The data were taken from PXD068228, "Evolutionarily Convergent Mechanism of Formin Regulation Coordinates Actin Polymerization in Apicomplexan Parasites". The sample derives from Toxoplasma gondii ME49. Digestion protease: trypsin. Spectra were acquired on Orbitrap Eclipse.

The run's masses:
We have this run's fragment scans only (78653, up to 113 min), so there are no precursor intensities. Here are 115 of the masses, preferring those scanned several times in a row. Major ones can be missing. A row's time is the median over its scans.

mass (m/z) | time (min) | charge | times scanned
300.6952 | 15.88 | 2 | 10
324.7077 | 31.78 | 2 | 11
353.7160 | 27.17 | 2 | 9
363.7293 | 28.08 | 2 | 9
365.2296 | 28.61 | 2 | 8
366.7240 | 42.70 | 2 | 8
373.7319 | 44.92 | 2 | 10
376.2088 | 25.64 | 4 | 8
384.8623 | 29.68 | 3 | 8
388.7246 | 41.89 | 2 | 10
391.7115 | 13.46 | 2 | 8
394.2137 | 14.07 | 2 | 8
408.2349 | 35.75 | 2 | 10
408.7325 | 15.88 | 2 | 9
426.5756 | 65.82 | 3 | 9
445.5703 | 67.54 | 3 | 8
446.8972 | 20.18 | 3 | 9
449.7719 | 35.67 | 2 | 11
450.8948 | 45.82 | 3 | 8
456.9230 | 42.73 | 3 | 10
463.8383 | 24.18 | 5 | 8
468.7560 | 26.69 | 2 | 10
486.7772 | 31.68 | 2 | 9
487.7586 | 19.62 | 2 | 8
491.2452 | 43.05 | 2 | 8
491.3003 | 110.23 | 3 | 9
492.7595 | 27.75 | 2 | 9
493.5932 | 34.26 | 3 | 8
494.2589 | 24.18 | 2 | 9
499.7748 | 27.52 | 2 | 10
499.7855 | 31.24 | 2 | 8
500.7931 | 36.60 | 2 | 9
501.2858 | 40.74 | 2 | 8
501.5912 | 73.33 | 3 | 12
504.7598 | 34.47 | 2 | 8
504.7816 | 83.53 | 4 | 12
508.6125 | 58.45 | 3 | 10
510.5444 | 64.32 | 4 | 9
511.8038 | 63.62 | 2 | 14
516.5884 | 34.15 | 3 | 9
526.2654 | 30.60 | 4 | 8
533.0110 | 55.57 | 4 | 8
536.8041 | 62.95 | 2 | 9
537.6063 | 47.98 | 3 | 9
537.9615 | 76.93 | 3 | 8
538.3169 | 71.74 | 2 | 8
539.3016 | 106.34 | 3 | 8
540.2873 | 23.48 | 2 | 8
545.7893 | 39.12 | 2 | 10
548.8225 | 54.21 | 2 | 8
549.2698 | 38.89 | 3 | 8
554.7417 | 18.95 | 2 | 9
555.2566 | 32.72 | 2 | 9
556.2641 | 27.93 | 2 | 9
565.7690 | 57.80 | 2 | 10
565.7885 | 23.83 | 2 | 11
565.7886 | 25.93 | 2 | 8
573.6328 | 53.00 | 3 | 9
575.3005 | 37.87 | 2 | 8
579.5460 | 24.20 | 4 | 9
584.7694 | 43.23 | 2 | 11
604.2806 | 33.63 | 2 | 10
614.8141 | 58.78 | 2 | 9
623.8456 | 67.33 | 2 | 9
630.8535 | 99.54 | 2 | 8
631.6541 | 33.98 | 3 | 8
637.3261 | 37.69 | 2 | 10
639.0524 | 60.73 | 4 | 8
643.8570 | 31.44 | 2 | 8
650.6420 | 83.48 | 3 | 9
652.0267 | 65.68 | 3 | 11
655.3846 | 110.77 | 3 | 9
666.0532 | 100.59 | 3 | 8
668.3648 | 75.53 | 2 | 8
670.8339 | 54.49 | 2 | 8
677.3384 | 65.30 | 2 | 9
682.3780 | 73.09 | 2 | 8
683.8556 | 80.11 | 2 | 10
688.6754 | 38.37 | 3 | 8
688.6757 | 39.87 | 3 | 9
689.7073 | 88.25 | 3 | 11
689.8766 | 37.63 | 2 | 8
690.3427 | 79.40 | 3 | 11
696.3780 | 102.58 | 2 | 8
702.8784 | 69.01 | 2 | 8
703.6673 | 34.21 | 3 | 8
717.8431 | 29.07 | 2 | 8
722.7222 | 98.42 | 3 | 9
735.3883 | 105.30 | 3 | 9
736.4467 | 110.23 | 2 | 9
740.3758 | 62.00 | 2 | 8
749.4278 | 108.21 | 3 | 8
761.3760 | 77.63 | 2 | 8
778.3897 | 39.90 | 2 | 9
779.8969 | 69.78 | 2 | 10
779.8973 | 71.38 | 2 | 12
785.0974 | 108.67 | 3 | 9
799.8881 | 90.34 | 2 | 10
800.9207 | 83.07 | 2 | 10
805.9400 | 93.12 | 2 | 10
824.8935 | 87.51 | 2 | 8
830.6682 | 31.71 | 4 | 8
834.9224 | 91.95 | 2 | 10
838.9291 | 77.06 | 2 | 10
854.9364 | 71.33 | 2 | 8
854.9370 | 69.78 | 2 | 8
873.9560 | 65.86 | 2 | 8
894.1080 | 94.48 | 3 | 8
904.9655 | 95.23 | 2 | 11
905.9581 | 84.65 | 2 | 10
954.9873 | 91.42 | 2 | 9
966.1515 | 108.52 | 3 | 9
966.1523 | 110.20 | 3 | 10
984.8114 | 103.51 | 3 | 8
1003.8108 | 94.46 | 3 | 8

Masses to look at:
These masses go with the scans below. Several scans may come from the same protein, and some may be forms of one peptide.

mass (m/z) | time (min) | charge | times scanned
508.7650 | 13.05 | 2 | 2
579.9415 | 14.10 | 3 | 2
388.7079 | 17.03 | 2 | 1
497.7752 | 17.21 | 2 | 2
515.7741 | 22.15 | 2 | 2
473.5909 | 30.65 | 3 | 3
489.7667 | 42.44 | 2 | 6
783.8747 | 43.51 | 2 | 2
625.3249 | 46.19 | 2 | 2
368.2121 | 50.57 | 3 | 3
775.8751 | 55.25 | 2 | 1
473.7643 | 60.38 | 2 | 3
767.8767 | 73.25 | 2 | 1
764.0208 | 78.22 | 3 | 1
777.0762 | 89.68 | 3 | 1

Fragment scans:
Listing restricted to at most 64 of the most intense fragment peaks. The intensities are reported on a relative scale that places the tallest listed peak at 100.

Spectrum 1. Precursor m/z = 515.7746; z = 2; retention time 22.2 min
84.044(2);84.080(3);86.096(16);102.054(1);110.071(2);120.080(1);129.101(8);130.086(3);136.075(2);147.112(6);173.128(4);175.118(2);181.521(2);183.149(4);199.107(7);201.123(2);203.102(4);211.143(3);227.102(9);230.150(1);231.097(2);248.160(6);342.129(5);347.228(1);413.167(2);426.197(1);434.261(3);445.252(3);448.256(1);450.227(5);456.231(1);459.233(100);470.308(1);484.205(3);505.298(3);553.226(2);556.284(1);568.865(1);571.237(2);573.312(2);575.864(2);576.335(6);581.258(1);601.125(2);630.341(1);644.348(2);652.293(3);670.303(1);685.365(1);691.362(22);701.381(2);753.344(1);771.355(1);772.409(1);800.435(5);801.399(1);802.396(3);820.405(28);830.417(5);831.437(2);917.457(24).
Peptide call: IPEDAASVTK, firm
From: Trichohyalin (TGME49_225200, S8EXC3)
Assigned peaks:
y1 147.112
y2 248.160
y3 347.228
y4 434.261
y5 505.298
y6 576.335
y7 691.362
y8 820.405
y9 917.457
y9^2+ 459.233
b2 211.143
y1-H2O 129.101
y1-NH3 130.086
y2-H2O 230.150
y8-H2O 802.396
y9-H2O^2+ 450.227
a2 183.149
internal VT-CO 173.128
internal PE-CO 199.107
internal VT 201.123
internal PE 227.102
internal PED 342.129
internal PEDA 413.167
internal PEDAA 484.205
internal PEDAAS 571.237
imm E-H2O 84.044
imm K-NH3 84.080
imm L/I 86.096
imm E 102.054

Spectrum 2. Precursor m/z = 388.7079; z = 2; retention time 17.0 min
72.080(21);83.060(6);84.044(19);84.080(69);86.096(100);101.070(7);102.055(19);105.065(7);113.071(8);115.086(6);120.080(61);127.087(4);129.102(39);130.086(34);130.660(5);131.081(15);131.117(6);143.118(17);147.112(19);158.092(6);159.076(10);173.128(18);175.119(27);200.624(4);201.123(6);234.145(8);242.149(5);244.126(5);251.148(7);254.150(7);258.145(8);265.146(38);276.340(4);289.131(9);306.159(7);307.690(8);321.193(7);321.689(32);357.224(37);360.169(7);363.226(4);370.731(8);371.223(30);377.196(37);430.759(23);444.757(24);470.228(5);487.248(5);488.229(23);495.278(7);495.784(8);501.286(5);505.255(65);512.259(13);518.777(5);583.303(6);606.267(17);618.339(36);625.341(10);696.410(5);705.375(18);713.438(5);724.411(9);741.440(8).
Peptide call: ASLQAMR, firm
From: Trichohyalin (TGME49_225200, S8EXC3)
Assigned peaks:
y1 175.119
y2 306.159
y3 377.196
y4 505.255
y5 618.339
y6 705.375
b2 159.076
y1-NH3 158.092
y2-NH3 289.131
y3-NH3 360.169
y4-H2O 487.248
y4-NH3 488.229
b3-H2O 254.150
a2 131.081
imm Q-NH3 84.044
imm L/I 86.096
imm Q 101.070

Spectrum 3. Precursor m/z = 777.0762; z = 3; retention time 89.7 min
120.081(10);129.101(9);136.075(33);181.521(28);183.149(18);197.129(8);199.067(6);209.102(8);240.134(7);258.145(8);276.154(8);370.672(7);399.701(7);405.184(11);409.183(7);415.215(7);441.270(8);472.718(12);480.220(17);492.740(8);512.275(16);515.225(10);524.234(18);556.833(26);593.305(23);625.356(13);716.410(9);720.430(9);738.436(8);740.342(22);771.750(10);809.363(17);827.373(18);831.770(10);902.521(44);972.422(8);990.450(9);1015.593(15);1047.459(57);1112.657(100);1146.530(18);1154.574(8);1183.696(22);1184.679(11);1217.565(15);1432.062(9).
Peptide call: AHAEALM[+15.9949]SYGVAPLSVDILVEK, firm
From: Trichohyalin (TGME49_225200, S8EXC3)
Assigned peaks:
y2 276.154
y8 902.521
y9 1015.593
y10 1112.657
y10^2+ 556.833
y11 1183.696
b2 209.102
b4 409.183
b5 480.220
b6 593.305
b7 740.342
b7^2+ 370.672
b8 827.373
b10 1047.459
b10^2+ 524.234
b11 1146.530
b12 1217.565
y1-H2O 129.101
y2-H2O 258.145
b8-H2O 809.363
b8-H2O^2+ 405.184
b9-H2O 972.422
b10-H2O^2+ 515.225
internal VDIL 441.270
internal PLSVD 512.275
internal PLSVDI 625.356
imm Y 136.075

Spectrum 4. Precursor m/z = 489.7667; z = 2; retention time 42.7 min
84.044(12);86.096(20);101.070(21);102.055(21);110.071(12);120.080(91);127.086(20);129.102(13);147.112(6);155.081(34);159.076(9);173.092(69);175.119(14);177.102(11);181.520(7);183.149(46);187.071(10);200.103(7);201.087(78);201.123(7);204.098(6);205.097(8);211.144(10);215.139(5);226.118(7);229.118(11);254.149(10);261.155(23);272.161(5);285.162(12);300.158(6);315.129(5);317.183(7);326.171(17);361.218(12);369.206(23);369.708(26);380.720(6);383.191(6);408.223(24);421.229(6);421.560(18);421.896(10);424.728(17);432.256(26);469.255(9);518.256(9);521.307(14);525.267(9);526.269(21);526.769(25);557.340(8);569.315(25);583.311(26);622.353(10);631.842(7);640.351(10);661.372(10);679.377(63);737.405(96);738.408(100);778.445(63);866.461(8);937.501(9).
Peptide call: AEVGTLFNK, firm
From: Trichohyalin (TGME49_225200, S8EXC3)
Assigned peaks:
y1 147.112
y2 261.155
y3 408.223
y4 521.307
y5 622.353
y6 679.377
y7 778.445
b2 201.087
b3 300.158
y1-H2O 129.102
y6-H2O 661.372
y7-H2O^2+ 380.720
a2 173.092
a3 272.161
imm E-H2O 84.044
imm L/I 86.096
imm E 102.055
imm F 120.080

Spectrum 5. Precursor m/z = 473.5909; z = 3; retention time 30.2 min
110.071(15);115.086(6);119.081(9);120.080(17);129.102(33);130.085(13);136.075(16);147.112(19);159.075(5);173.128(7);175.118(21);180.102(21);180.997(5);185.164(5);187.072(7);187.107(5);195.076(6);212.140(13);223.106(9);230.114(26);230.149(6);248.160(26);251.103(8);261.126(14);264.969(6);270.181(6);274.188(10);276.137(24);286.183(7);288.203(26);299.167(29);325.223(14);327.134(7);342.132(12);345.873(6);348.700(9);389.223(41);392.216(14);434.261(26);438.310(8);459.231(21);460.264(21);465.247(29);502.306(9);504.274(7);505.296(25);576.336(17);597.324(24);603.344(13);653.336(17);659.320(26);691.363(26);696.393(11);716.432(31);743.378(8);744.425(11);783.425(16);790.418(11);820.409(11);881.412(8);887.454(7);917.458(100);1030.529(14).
Compared with scan 1, this peptide measures about 388.22 Da heavier. Shared peaks include that scan's y2, y4, y5, y6, y7, y8, y9 and y9^2+.
Peptide call: IM[+15.9949]KIPEDAASVTK, firm
From: Trichohyalin (TGME49_225200, S8EXC3)
Assigned peaks:
y1 147.112
y2 248.160
y4 434.261
y5 505.296
y6 576.336
y7 691.363
y8 820.409
y9 917.458
y9^2+ 459.231
y10 1030.529
y12^2+ 653.336
b2 261.126
b3 389.223
b4 502.306
y1-H2O 129.102
y1-NH3 130.085
y2-H2O 230.149
b3-CH4SO 325.223
b4-CH4SO 438.310
internal AAS 230.114
internal PED 342.132

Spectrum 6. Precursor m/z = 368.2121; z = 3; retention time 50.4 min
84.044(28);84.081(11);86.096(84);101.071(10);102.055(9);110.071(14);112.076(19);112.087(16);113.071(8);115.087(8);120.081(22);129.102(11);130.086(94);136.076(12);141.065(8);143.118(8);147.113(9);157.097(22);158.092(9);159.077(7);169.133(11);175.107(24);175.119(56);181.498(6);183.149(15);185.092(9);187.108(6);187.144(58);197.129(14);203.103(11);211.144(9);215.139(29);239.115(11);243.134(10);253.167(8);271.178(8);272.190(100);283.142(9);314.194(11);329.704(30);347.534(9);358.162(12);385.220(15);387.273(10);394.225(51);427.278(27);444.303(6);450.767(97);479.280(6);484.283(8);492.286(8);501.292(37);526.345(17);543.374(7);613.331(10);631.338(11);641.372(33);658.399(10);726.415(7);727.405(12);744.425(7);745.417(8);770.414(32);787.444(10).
Peptide call: TTLEDVLRR, firm
From: Trichohyalin (TGME49_225200, S8EXC3)
Assigned peaks:
y1 175.119
y3 444.303
y4 543.374
y4^2+ 272.190
y5 658.399
y5^2+ 329.704
y6 787.444
y6^2+ 394.225
y7^2+ 450.767
y8^2+ 501.292
b2 203.103
y1-NH3 158.092
y2-NH3 314.194
y3-NH3 427.278
y4-NH3 526.345
y5-NH3 641.372
y6-NH3 770.414
y6-H2O^2+ 385.220
y8-H2O^2+ 492.286
b2-H2O 185.092
a2 175.107
internal TL-CO 187.144
internal TL-H2O 197.129
internal TL 215.139
internal LE 243.134
internal LED 358.162
imm E-H2O 84.044
imm L/I 86.096
imm E 102.055
imm R-NH3 112.087

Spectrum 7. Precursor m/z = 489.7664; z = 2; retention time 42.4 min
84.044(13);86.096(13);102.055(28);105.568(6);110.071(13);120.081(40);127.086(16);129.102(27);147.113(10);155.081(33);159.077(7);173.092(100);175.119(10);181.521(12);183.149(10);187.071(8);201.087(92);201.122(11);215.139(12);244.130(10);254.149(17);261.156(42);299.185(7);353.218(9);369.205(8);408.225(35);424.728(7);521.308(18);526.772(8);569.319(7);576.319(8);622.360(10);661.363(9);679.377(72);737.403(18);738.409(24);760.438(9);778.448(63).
Same precursor as scan 4 and at about the same time. Shared peaks include that scan's b2, y1, y2, y3, y4, y5, y6 and y7.
Peptide call: AEVGTLFNK, firm
From: Trichohyalin (TGME49_225200, S8EXC3)
Assigned peaks:
y1 147.113
y2 261.156
y3 408.225
y4 521.308
y5 622.360
y6 679.377
y7 778.448
b2 201.087
y1-H2O 129.102
y2-NH3 244.130
y6-H2O 661.363
y7-H2O 760.438
a2 173.092
internal GT 159.077
internal TL 215.139
imm E-H2O 84.044
imm L/I 86.096
imm E 102.055
imm F 120.081

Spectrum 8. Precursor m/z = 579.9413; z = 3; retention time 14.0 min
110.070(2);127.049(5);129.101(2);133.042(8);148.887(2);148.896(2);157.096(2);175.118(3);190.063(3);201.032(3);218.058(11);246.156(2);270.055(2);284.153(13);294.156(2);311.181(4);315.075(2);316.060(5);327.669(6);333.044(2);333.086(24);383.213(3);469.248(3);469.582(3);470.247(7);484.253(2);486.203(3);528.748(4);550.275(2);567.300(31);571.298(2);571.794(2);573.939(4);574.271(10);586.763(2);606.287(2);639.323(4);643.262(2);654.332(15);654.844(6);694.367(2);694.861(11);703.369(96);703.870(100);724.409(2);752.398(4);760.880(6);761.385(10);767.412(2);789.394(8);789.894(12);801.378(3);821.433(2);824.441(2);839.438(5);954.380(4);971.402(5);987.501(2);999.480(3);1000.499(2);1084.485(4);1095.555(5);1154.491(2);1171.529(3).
Peptide call: C[+57.0215]GDPGRPSSGLSPSHAR, firm
From: Trichohyalin (TGME49_225200, S8EXC3)
Assigned peaks:
y1 175.118
y2 246.156
y3 383.213
y4 470.247
y5 567.300
y5^2+ 284.153
y6 654.332
y6^2+ 327.669
y7 767.412
y8 824.441
y11 1095.555
y13^2+ 654.844
y14^2+ 703.369
y14^3+ 469.248
y15^2+ 760.880
y16^2+ 789.394
b2 218.058
b3 333.086
b6 643.262
b10 971.402
b10^2+ 486.203
b11 1084.485
b12 1171.529
y5-NH3 550.275
y14-H2O^2+ 694.367
y14-NH3^2+ 694.861
b3-H2O 315.075
b10-NH3 954.380
b12-NH3 1154.491
a1 133.042
a2 190.063
parent-H2O^3+ 573.939
parent-NH3^3+ 574.271
internal PGR 311.181
imm H 110.070
y14^3+ 13C 469.582
y14^2+ 13C 703.870
y15^2+ 13C 761.385
y16^2+ 13C 789.894

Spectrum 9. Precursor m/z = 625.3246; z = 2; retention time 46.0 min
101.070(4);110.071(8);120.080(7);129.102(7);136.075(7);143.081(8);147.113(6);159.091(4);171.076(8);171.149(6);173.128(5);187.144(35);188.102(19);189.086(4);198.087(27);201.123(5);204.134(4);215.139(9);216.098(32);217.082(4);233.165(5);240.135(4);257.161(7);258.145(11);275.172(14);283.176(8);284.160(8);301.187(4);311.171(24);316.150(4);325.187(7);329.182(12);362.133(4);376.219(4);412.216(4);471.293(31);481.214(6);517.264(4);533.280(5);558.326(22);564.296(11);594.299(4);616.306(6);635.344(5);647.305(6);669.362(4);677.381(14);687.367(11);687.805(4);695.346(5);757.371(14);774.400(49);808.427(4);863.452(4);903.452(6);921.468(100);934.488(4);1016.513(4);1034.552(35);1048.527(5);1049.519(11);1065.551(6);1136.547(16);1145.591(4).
Peptide call: NTIFSESPVQK, firm
From: Trichohyalin (TGME49_225200, S8EXC3)
Assigned peaks:
y1 147.113
y2 275.172
y4 471.293
y5 558.326
y6 687.367
y7 774.400
y8 921.468
y9 1034.552
b2 216.098
b3 329.182
y1-H2O 129.102
y2-H2O 257.161
y2-NH3 258.145
y6-H2O 669.362
y7-NH3 757.371
y8-H2O 903.452
b2-H2O 198.087
b3-H2O 311.171
a2 188.102
a3 301.187
internal TI-CO 187.144
internal SE-CO 189.086
internal TI 215.139
internal SE 217.082
internal SPV 284.160
internal PVQ 325.187
internal SPVQ 412.216
imm Q 101.070
imm F 120.080

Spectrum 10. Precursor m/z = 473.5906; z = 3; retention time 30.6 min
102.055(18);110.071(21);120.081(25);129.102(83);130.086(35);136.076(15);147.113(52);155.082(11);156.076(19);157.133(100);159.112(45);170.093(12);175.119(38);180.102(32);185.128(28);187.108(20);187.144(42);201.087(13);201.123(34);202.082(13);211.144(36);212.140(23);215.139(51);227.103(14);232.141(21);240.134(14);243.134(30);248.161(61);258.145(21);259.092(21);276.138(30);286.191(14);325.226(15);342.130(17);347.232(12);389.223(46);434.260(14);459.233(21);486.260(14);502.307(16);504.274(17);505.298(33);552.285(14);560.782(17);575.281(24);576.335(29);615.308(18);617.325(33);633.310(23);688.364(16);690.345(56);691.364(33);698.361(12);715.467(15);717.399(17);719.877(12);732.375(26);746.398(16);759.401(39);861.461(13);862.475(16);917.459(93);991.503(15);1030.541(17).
Same precursor as scan 5 and at about the same time. Shared peaks include scan 5's y2, y4, y5, y6, y7, y9, y9^2+ and y10.
Peptide call: IM[+15.9949]KIPEDAASVTK, firm
From: Trichohyalin (TGME49_225200, S8EXC3)
Assigned peaks:
y1 147.113
y2 248.161
y3 347.232
y4 434.260
y5 505.298
y6 576.335
y7 691.364
y9 917.459
y9^2+ 459.233
y10 1030.541
b3 389.223
b4 502.307
y1-H2O 129.102
y1-NH3 130.086
b3-CH4SO 325.226
internal ASV-H2O 240.134
internal ASV 258.145
internal PED 342.130
imm E 102.055

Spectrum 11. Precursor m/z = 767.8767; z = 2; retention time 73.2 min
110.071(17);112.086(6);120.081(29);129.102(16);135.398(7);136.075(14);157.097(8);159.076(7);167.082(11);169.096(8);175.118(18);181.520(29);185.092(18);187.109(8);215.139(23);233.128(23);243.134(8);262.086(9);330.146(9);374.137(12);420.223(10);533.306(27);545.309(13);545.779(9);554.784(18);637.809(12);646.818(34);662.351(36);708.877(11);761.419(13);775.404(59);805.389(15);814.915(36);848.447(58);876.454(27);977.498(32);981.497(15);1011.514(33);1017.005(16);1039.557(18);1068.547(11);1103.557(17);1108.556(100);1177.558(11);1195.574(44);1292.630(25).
Peptide call: ELPSMTTPMALSEK, good
From: Trichohyalin (TGME49_225200, S8EXC3)
Assigned peaks:
y7 775.404
y8 876.454
y9 977.498
y11 1195.574
y12 1292.630
y12^2+ 646.818
b2 243.134
y1-H2O 129.102
y11-H2O 1177.558
y12-H2O^2+ 637.809
a2 215.139
Likely interfering peptide: ASFPM[+15.9949]ESTTGPAPYSVELSTGR, charge 3, m/z 767.70; its peaks: b2 159.076, y1 175.118, y4 420.223, y5 533.306, y6 662.351, y7 761.419, y8 848.447, y9 1011.514

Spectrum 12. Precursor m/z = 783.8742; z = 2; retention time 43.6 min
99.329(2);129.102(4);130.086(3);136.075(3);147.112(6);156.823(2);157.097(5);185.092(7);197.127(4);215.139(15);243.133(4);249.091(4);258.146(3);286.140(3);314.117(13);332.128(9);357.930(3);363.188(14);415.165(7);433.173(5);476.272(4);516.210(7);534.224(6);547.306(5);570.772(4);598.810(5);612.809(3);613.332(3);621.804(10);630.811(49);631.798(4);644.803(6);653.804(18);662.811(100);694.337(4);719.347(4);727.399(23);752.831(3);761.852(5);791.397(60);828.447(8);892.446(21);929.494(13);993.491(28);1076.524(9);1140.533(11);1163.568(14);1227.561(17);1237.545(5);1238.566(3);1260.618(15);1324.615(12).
Compared with scan 11, this peptide measures about 31.99 Da heavier. The peaks in common include that scan's b2. Shifted by that mass, divided by the ion's charge: that scan's y11 to 1227.561, y12 to 1324.615, y12^2+ to 662.811.
Peptide call: ELPSM[+15.9949]TTPM[+15.9949]ALSEK, firm
From: Trichohyalin (TGME49_225200, S8EXC3)
Assigned peaks:
y1 147.112
y3 363.188
y4 476.272
y5 547.306
y6 694.337
y7 791.397
y8 892.446
y9 993.491
y10 1140.533
y10^2+ 570.772
y11 1227.561
y12 1324.615
y12^2+ 662.811
y13^2+ 719.347
b2 243.133
y1-H2O 129.102
y1-NH3 130.086
y2-H2O 258.146
y7-CH4SO 727.399
y8-CH4SO 828.447
y9-CH4SO 929.494
y10-CH4SO 1076.524
y11-CH4SO 1163.568
y12-CH4SO 1260.618
y12-CH4SO^2+ 630.811
y12-H2O^2+ 653.804
a2 215.139
internal PS-CO 157.097
internal PS 185.092
internal M[+15.9949]T 249.091
internal PSM[+15.9949]-H2O 314.117
internal PSM[+15.9949] 332.128
internal PSM[+15.9949]T 433.173
internal PSM[+15.9949]TT 534.224

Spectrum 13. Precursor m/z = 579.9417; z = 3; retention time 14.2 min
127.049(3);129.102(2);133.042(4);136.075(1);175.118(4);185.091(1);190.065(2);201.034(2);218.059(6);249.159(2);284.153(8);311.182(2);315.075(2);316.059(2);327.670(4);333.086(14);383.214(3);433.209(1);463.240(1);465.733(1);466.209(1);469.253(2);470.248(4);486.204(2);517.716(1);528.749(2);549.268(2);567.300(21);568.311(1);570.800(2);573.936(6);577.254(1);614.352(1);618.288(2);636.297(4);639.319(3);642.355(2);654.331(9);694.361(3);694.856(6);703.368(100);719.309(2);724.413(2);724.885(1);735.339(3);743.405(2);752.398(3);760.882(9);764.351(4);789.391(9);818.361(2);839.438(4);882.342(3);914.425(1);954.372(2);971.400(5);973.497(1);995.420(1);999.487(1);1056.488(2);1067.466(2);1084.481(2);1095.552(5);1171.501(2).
Same precursor as scan 8 and at about the same time. Shared peaks include that scan's y5, y5^2+, y6, y6^2+, y11, y14^2+, y15^2+ and y16^2+.
Peptide call: C[+57.0215]GDPGRPSSGLSPSHAR, firm
From: Trichohyalin (TGME49_225200, S8EXC3)
Assigned peaks:
y1 175.118
y3 383.214
y4 470.248
y5 567.300
y5^2+ 284.153
y6 654.331
y6^2+ 327.670
y11 1095.552
y14^2+ 703.368
y15^2+ 760.882
y16^2+ 789.391
b2 218.059
b3 333.086
b10 971.400
b10^2+ 486.204
b11 1084.481
y14-H2O^2+ 694.361
y14-NH3^2+ 694.856
b3-H2O 315.075
b10-NH3 954.372
b11-NH3 1067.466
b12-H2O^2+ 577.254
a1 133.042
a2 190.065
a11 1056.488
parent-H2O^3+ 573.936
internal PS 185.091
internal PGR 311.182

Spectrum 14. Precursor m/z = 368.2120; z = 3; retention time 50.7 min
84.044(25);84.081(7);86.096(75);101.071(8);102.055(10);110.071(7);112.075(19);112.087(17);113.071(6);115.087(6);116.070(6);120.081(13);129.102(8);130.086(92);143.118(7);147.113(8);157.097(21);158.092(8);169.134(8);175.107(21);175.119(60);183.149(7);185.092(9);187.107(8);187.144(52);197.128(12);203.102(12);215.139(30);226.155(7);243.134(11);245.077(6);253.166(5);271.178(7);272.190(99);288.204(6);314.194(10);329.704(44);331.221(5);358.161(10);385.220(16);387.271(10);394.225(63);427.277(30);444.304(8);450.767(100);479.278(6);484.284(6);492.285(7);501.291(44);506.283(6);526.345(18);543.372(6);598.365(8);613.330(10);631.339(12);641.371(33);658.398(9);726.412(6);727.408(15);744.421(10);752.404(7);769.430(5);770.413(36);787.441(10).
The same precursor as scan 6 and at about the same time. Shared peaks include that scan's y4, y4^2+, y5, y5^2+, y6, y6^2+, y7^2+ and y8^2+.
Peptide call: TTLEDVLRR, firm
From: Trichohyalin (TGME49_225200, S8EXC3)
Assigned peaks:
y1 175.119
y2 331.221
y3 444.304
y4 543.372
y4^2+ 272.190
y5 658.398
y5^2+ 329.704
y6 787.441
y6^2+ 394.225
y7^2+ 450.767
y8^2+ 501.291
b2 203.102
y1-NH3 158.092
y2-NH3 314.194
y3-NH3 427.277
y4-NH3 526.345
y5-NH3 641.371
y6-H2O 769.430
y6-NH3 770.413
y6-H2O^2+ 385.220
y8-H2O^2+ 492.285
b2-H2O 185.092
a2 175.107
internal TL-CO 187.144
internal TL-H2O 197.128
internal TL 215.139
internal LE 243.134
internal ED 245.077
internal LED 358.161
imm E-H2O 84.044
imm L/I 86.096
imm E 102.055
imm R-NH3 112.087

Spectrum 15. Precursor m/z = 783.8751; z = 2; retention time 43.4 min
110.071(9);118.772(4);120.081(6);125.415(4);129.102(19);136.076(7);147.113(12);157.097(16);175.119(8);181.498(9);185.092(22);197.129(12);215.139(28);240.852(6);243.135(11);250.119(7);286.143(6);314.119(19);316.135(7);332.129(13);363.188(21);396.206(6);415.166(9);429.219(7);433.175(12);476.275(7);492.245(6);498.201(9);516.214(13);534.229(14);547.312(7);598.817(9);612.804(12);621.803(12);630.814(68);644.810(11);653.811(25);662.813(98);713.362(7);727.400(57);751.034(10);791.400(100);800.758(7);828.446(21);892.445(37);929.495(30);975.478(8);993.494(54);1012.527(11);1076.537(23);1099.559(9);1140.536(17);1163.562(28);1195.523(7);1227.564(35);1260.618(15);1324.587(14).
The same precursor as scan 12 and at about the same time. Recurring here: scan 12's y4, y5, y7, y8, y9, y10, y11 and y12^2+.
Peptide call: ELPSM[+15.9949]TTPM[+15.9949]ALSEK, firm
From: Trichohyalin (TGME49_225200, S8EXC3)
Assigned peaks:
y1 147.113
y3 363.188
y4 476.275
y5 547.312
y7 791.400
y7^2+ 396.206
y8 892.445
y9 993.494
y10 1140.536
y11 1227.564
y12^2+ 662.813
b2 243.135
y1-H2O 129.102
y7-CH4SO 727.400
y8-CH4SO 828.446
y9-CH4SO 929.495
y9-H2O 975.478
y10-CH4SO 1076.537
y11-CH4SO 1163.562
y12-CH4SO 1260.618
y12-CH4SO^2+ 630.814
y12-H2O^2+ 653.811
a2 215.139
internal PS-CO 157.097
internal PS 185.092
internal PSM[+15.9949]-H2O 314.119
internal PM[+15.9949]A 316.135
internal PSM[+15.9949] 332.129
internal PM[+15.9949]AL 429.219
internal PSM[+15.9949]T 433.175
internal PSM[+15.9949]TT 534.229

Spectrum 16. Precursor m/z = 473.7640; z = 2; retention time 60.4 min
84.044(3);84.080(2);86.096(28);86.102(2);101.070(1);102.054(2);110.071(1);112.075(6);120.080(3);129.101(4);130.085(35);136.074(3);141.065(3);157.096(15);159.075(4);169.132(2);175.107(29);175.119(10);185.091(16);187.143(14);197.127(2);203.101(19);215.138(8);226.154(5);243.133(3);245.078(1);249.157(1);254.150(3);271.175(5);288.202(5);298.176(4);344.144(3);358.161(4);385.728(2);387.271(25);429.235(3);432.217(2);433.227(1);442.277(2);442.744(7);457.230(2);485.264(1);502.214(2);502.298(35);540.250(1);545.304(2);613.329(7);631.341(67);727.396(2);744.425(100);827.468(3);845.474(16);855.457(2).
Relative to scan 14, the neutral mass is about 156.10 Da lighter. Shared peaks include that scan's b2 and y1. Shifted by that mass: that scan's y3 to 288.202 (y2 here), y4 to 387.271 (y3 here), y5 to 502.298 (y4 here), y6 to 631.341 (y5 here).
Peptide call: TTLEDVLR, firm
From: Trichohyalin (TGME49_225200, S8EXC3)
Assigned peaks:
y1 175.119
y2 288.202
y3 387.271
y4 502.298
y5 631.341
y6 744.425
y7 845.474
b2 203.101
y2-NH3 271.175
y5-H2O 613.329
y6-NH3 727.396
y7-H2O 827.468
b2-H2O 185.091
b3-H2O 298.176
a2 175.107
internal TL-CO 187.143
internal TL-H2O 197.127
internal TL 215.138
internal LE 243.133
internal ED 245.078
internal EDV 344.144
internal LED 358.161
internal LEDV 457.230
imm E-H2O 84.044
imm L/I 86.096
imm E 102.054

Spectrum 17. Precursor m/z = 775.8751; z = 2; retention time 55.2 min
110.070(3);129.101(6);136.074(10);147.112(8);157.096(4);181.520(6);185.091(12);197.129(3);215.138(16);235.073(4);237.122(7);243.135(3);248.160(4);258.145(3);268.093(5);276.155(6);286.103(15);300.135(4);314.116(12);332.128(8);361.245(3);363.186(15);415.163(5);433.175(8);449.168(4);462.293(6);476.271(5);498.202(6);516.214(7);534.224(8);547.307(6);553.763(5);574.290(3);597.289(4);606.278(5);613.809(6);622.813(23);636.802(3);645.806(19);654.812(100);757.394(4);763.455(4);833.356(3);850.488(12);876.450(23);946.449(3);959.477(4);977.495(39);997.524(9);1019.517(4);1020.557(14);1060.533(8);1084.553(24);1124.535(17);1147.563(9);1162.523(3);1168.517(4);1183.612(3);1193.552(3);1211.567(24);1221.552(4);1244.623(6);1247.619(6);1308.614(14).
Relative to scan 12, this peptide measures about 16.00 Da lighter. Shared peaks include scan 12's b2, y1, y3, y4 and y5. Moved by the same mass: that scan's y8 to 876.450, y9 to 977.495, y10 to 1124.535, y11 to 1211.567, y12 to 1308.614.
Peptide call: ELPSM[+15.9949]TTPMALSEK, firm
From: Trichohyalin (TGME49_225200, S8EXC3)
Assigned peaks:
y1 147.112
y2 276.155
y3 363.186
y4 476.271
y5 547.307
y8 876.450
y9 977.495
y10 1124.535
y11 1211.567
y11^2+ 606.278
y12 1308.614
y12^2+ 654.812
b2 243.135
y1-H2O 129.101
y2-H2O 258.145
y7-H2O 757.394
y9-H2O 959.477
y10-CH4SO 1060.533
y10-H2O^2+ 553.763
y11-CH4SO 1147.563
y11-H2O 1193.552
y11-CH4SO^2+ 574.290
y12-CH4SO 1244.623
y12-CH4SO^2+ 622.813
y12-H2O^2+ 645.806
a2 215.138
internal PS-CO 157.096
internal PS 185.091
internal SM[+15.9949] 235.073
internal PMA 300.135
internal PSM[+15.9949]-H2O 314.116
internal PSM[+15.9949] 332.128
internal PSM[+15.9949]T 433.175
internal PSM[+15.9949]TT 534.224
Likely interfering peptide: DSTYSM[+15.9949]SSTLTLTK, charge 2, m/z 775.87; its peaks: y2 248.160, y3 361.245, y4 462.293, y7 763.455, y8 850.488, y9 997.524, y10 1084.553, y11 1247.619

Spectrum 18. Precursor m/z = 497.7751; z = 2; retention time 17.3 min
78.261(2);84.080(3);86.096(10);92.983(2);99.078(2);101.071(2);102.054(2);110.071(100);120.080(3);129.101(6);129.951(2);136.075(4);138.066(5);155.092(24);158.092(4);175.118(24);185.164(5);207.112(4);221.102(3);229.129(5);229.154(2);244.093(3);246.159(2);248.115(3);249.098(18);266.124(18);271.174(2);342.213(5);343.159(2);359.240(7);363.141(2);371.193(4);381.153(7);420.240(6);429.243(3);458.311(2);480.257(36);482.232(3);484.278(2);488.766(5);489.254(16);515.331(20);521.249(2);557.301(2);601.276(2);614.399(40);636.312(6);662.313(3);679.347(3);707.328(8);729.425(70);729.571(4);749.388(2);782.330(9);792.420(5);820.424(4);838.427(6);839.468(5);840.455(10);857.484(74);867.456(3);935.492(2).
Peptide call: HQDVGVLAR, firm
From: Trichohyalin (TGME49_225200, S8EXC3)
Assigned peaks:
y1 175.118
y2 246.159
y3 359.240
y4 458.311
y5 515.331
y6 614.399
y7 729.425
y8 857.484
y8^2+ 429.243
b2 266.124
b3 381.153
b6 636.312
b7 749.388
b8 820.424
y1-NH3 158.092
y2-NH3 229.129
y3-NH3 342.213
y8-H2O 839.468
y8-NH3 840.455
y8-H2O^2+ 420.240
b2-H2O 248.115
b2-NH3 249.098
b3-H2O 363.141
parent-H2O^2+ 488.766
parent-NH3^2+ 489.254
internal QD 244.093
internal QDV 343.159
internal DVGV 371.193
imm L/I 86.096
imm Q 101.071
imm H 110.071

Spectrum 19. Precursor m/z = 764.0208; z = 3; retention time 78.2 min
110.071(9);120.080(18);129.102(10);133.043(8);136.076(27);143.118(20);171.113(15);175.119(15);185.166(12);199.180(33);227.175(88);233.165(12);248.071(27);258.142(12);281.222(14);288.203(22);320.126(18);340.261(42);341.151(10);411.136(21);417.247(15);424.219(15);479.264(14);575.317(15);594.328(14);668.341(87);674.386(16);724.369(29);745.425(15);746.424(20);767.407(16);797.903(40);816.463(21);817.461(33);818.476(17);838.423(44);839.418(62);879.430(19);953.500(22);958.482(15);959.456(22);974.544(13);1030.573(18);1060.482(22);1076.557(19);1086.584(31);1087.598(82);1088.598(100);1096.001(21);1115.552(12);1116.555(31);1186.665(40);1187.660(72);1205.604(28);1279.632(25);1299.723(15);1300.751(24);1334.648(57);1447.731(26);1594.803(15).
Peptide call: VASDC[+57.0215]YFLEESESVKEELR, firm
From: Trichohyalin (TGME49_225200, S8EXC3)
Assigned peaks:
y1 175.119
y2 288.203
y3 417.247
y5 674.386
y9 1076.557
y10 1205.604
y11 1334.648
y12 1447.731
y12^2+ 724.369
y13 1594.803
y13^2+ 797.903
y14^2+ 879.430
y15^2+ 959.456
y17^2+ 1060.482
y18^2+ 1096.001
b2 171.113
b3 258.142
a2 143.118
imm F 120.080
imm C(cam) 133.043
imm Y 136.076

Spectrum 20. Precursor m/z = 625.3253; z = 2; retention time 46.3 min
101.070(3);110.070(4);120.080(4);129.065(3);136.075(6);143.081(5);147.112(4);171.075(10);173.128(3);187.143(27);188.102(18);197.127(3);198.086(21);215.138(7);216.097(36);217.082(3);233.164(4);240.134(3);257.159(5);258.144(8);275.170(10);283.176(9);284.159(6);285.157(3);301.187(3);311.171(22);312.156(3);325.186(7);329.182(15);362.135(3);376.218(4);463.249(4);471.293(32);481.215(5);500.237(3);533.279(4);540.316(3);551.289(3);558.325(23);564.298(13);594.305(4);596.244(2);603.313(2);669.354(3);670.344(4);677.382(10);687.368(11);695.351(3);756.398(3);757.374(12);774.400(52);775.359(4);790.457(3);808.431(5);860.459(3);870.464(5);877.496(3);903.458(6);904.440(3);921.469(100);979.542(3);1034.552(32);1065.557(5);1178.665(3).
Same precursor as scan 9 and at about the same time. Shared peaks include that scan's y1, y2, y4, y5, y6, y7, y8 and y9.
Peptide call: NTIFSESPVQK, firm
From: Trichohyalin (TGME49_225200, S8EXC3)
Assigned peaks:
y1 147.112
y2 275.170
y4 471.293
y5 558.325
y6 687.368
y7 774.400
y8 921.469
y9 1034.552
b2 216.097
b3 329.182
y2-H2O 257.159
y2-NH3 258.144
y5-H2O 540.316
y6-H2O 669.354
y6-NH3 670.344
y7-NH3 757.374
y8-H2O 903.458
y8-NH3 904.440
b2-H2O 198.086
b3-H2O 311.171
b3-NH3 312.156
a2 188.102
a3 301.187
internal TI-CO 187.143
internal PV 197.127
internal TI 215.138
internal SE 217.082
internal SPV 284.159
internal PVQ 325.186
imm Q 101.070
imm F 120.080

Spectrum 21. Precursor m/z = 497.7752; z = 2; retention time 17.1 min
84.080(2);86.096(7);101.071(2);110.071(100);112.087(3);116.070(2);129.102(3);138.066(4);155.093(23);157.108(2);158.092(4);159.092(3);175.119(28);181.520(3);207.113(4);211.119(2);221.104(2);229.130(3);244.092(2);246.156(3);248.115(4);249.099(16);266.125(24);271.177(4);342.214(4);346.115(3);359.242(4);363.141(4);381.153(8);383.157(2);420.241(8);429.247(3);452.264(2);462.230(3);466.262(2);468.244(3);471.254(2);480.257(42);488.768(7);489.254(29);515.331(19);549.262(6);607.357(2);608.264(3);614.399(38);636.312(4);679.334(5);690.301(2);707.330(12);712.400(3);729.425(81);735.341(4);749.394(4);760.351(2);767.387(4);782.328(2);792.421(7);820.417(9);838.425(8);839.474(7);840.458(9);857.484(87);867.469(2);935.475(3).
The same precursor as scan 18 and at about the same time. Recurring here: that scan's y1, y2, y3, y5, y6, y7, y8 and y8^2+.
Peptide call: HQDVGVLAR, firm
From: Trichohyalin (TGME49_225200, S8EXC3)
Assigned peaks:
y1 175.119
y2 246.156
y3 359.242
y5 515.331
y6 614.399
y7 729.425
y8 857.484
y8^2+ 429.247
b2 266.125
b3 381.153
b6 636.312
b7 749.394
y1-H2O 157.108
y1-NH3 158.092
y2-NH3 229.130
y3-NH3 342.214
y7-NH3 712.400
y8-H2O 839.474
y8-NH3 840.458
y8-H2O^2+ 420.241
b2-H2O 248.115
b2-NH3 249.099
b3-H2O 363.141
parent-H2O^2+ 488.768
internal QD 244.092
imm L/I 86.096
imm Q 101.071
imm H 110.071
imm R-NH3 112.087
Likely interfering peptide: RAC[+57.0215]YGVLR, charge 2, m/z 497.77; its peaks: y5 607.357, b5 608.264, b6 707.330, y6 767.387, b7 820.417, y7 838.425

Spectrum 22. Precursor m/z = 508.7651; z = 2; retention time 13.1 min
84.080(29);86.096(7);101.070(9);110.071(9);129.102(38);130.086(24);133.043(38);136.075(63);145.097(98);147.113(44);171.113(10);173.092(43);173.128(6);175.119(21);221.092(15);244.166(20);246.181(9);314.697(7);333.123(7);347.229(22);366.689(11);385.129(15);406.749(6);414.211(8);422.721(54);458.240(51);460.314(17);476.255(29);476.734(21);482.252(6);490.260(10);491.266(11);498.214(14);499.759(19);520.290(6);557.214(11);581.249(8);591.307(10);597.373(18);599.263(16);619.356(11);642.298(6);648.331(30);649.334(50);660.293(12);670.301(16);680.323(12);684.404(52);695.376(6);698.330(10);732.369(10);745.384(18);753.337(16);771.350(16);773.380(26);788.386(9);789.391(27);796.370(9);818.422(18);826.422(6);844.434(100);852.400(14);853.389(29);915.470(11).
Peptide call: TAC[+57.0215]SHITVK, firm
From: Trichohyalin (TGME49_225200, S8EXC3)
Assigned peaks:
y1 147.113
y2 246.181
y3 347.229
y4 460.314
y5 597.373
y6 684.404
y7 844.434
y7^2+ 422.721
y8 915.470
y8^2+ 458.240
b2 173.092
b3 333.123
b5 557.214
b6 670.301
b7 771.350
y1-H2O 129.102
y1-NH3 130.086
y7-H2O 826.422
y7-NH3^2+ 414.211
b7-H2O 753.337
b8-H2O 852.400
a2 145.097
parent-H2O^2+ 499.759
internal C[+57.0215]SH 385.129
internal C[+57.0215]SHI 498.214
imm K-NH3 84.080
imm L/I 86.096
imm H 110.071
imm C(cam) 133.043

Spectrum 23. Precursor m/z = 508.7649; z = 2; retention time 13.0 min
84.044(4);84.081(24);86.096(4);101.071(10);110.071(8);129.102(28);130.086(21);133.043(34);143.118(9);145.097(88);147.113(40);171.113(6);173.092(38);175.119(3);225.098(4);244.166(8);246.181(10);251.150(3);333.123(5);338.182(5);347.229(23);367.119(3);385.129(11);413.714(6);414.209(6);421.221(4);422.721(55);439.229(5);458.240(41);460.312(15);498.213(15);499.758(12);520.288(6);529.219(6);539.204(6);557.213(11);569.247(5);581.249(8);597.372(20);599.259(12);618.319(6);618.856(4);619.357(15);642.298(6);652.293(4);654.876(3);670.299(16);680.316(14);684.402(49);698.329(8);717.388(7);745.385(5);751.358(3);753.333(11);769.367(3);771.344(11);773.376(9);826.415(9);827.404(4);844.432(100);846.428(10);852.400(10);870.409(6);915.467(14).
The same precursor as scan 22 and at about the same time. The peaks in common include that scan's y3, y4, y5, y6, y7, y7^2+, y8 and y8^2+.
Peptide call: TAC[+57.0215]SHITVK, firm
From: Trichohyalin (TGME49_225200, S8EXC3)
Assigned peaks:
y1 147.113
y2 246.181
y3 347.229
y4 460.312
y5 597.372
y6 684.402
y7 844.432
y7^2+ 422.721
y8 915.467
y8^2+ 458.240
b2 173.092
b3 333.123
b5 557.213
b6 670.299
b7 771.344
b8 870.409
y1-H2O 129.102
y1-NH3 130.086
y7-NH3 827.404
y7-H2O^2+ 413.714
y7-NH3^2+ 414.209
b5-H2O 539.204
b6-H2O 652.293
b7-H2O 753.333
b8-H2O 852.400
a2 145.097
a5 529.219
a6 642.298
parent-H2O^2+ 499.758
internal SH 225.098
internal HI 251.150
internal SHI 338.182
internal C[+57.0215]SH-H2O 367.119
internal C[+57.0215]SH 385.129
internal SHIT 439.229
internal C[+57.0215]SHI 498.213
imm K-NH3 84.081
imm L/I 86.096
imm H 110.071
imm C(cam) 133.043

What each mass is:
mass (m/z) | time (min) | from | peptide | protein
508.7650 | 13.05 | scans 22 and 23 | TAC[+57.0215]SHITVK | Trichohyalin (S8EXC3)
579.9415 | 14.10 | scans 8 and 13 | C[+57.0215]GDPGRPSSGLSPSHAR | Trichohyalin (S8EXC3)
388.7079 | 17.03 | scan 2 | ASLQAMR | Trichohyalin (S8EXC3)
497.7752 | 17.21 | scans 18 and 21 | HQDVGVLAR | Trichohyalin (S8EXC3)
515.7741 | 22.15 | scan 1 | IPEDAASVTK | Trichohyalin (S8EXC3)
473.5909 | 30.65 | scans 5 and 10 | IM[+15.9949]KIPEDAASVTK | Trichohyalin (S8EXC3)
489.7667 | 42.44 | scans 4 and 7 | AEVGTLFNK | Trichohyalin (S8EXC3)
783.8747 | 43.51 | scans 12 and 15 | ELPSM[+15.9949]TTPM[+15.9949]ALSEK | Trichohyalin (S8EXC3)
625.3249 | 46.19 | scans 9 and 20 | NTIFSESPVQK | Trichohyalin (S8EXC3)
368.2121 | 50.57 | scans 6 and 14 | TTLEDVLRR | Trichohyalin (S8EXC3)
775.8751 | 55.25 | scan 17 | ELPSM[+15.9949]TTPMALSEK | Trichohyalin (S8EXC3)
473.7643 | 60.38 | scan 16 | TTLEDVLR | Trichohyalin (S8EXC3)
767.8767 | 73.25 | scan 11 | ELPSMTTPMALSEK | Trichohyalin (S8EXC3)
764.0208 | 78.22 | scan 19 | VASDC[+57.0215]YFLEESESVKEELR | Trichohyalin (S8EXC3)
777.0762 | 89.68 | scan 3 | AHAEALM[+15.9949]SYGVAPLSVDILVEK | Trichohyalin (S8EXC3)

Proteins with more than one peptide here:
- Scans 1, 2, 3, 4, 5, 6, 7, 8, 9, 10, 11, 12, 13, 14, 15, 16, 17, 18, 19, 20, 21, 22 and 23: 13 peptides of Trichohyalin (TGME49_225200, S8EXC3). These scans cover residues 640-646, 653-680, 841-849, 897-929, 939-964, 993-1001 and 1003-1029 of its 1641 residues.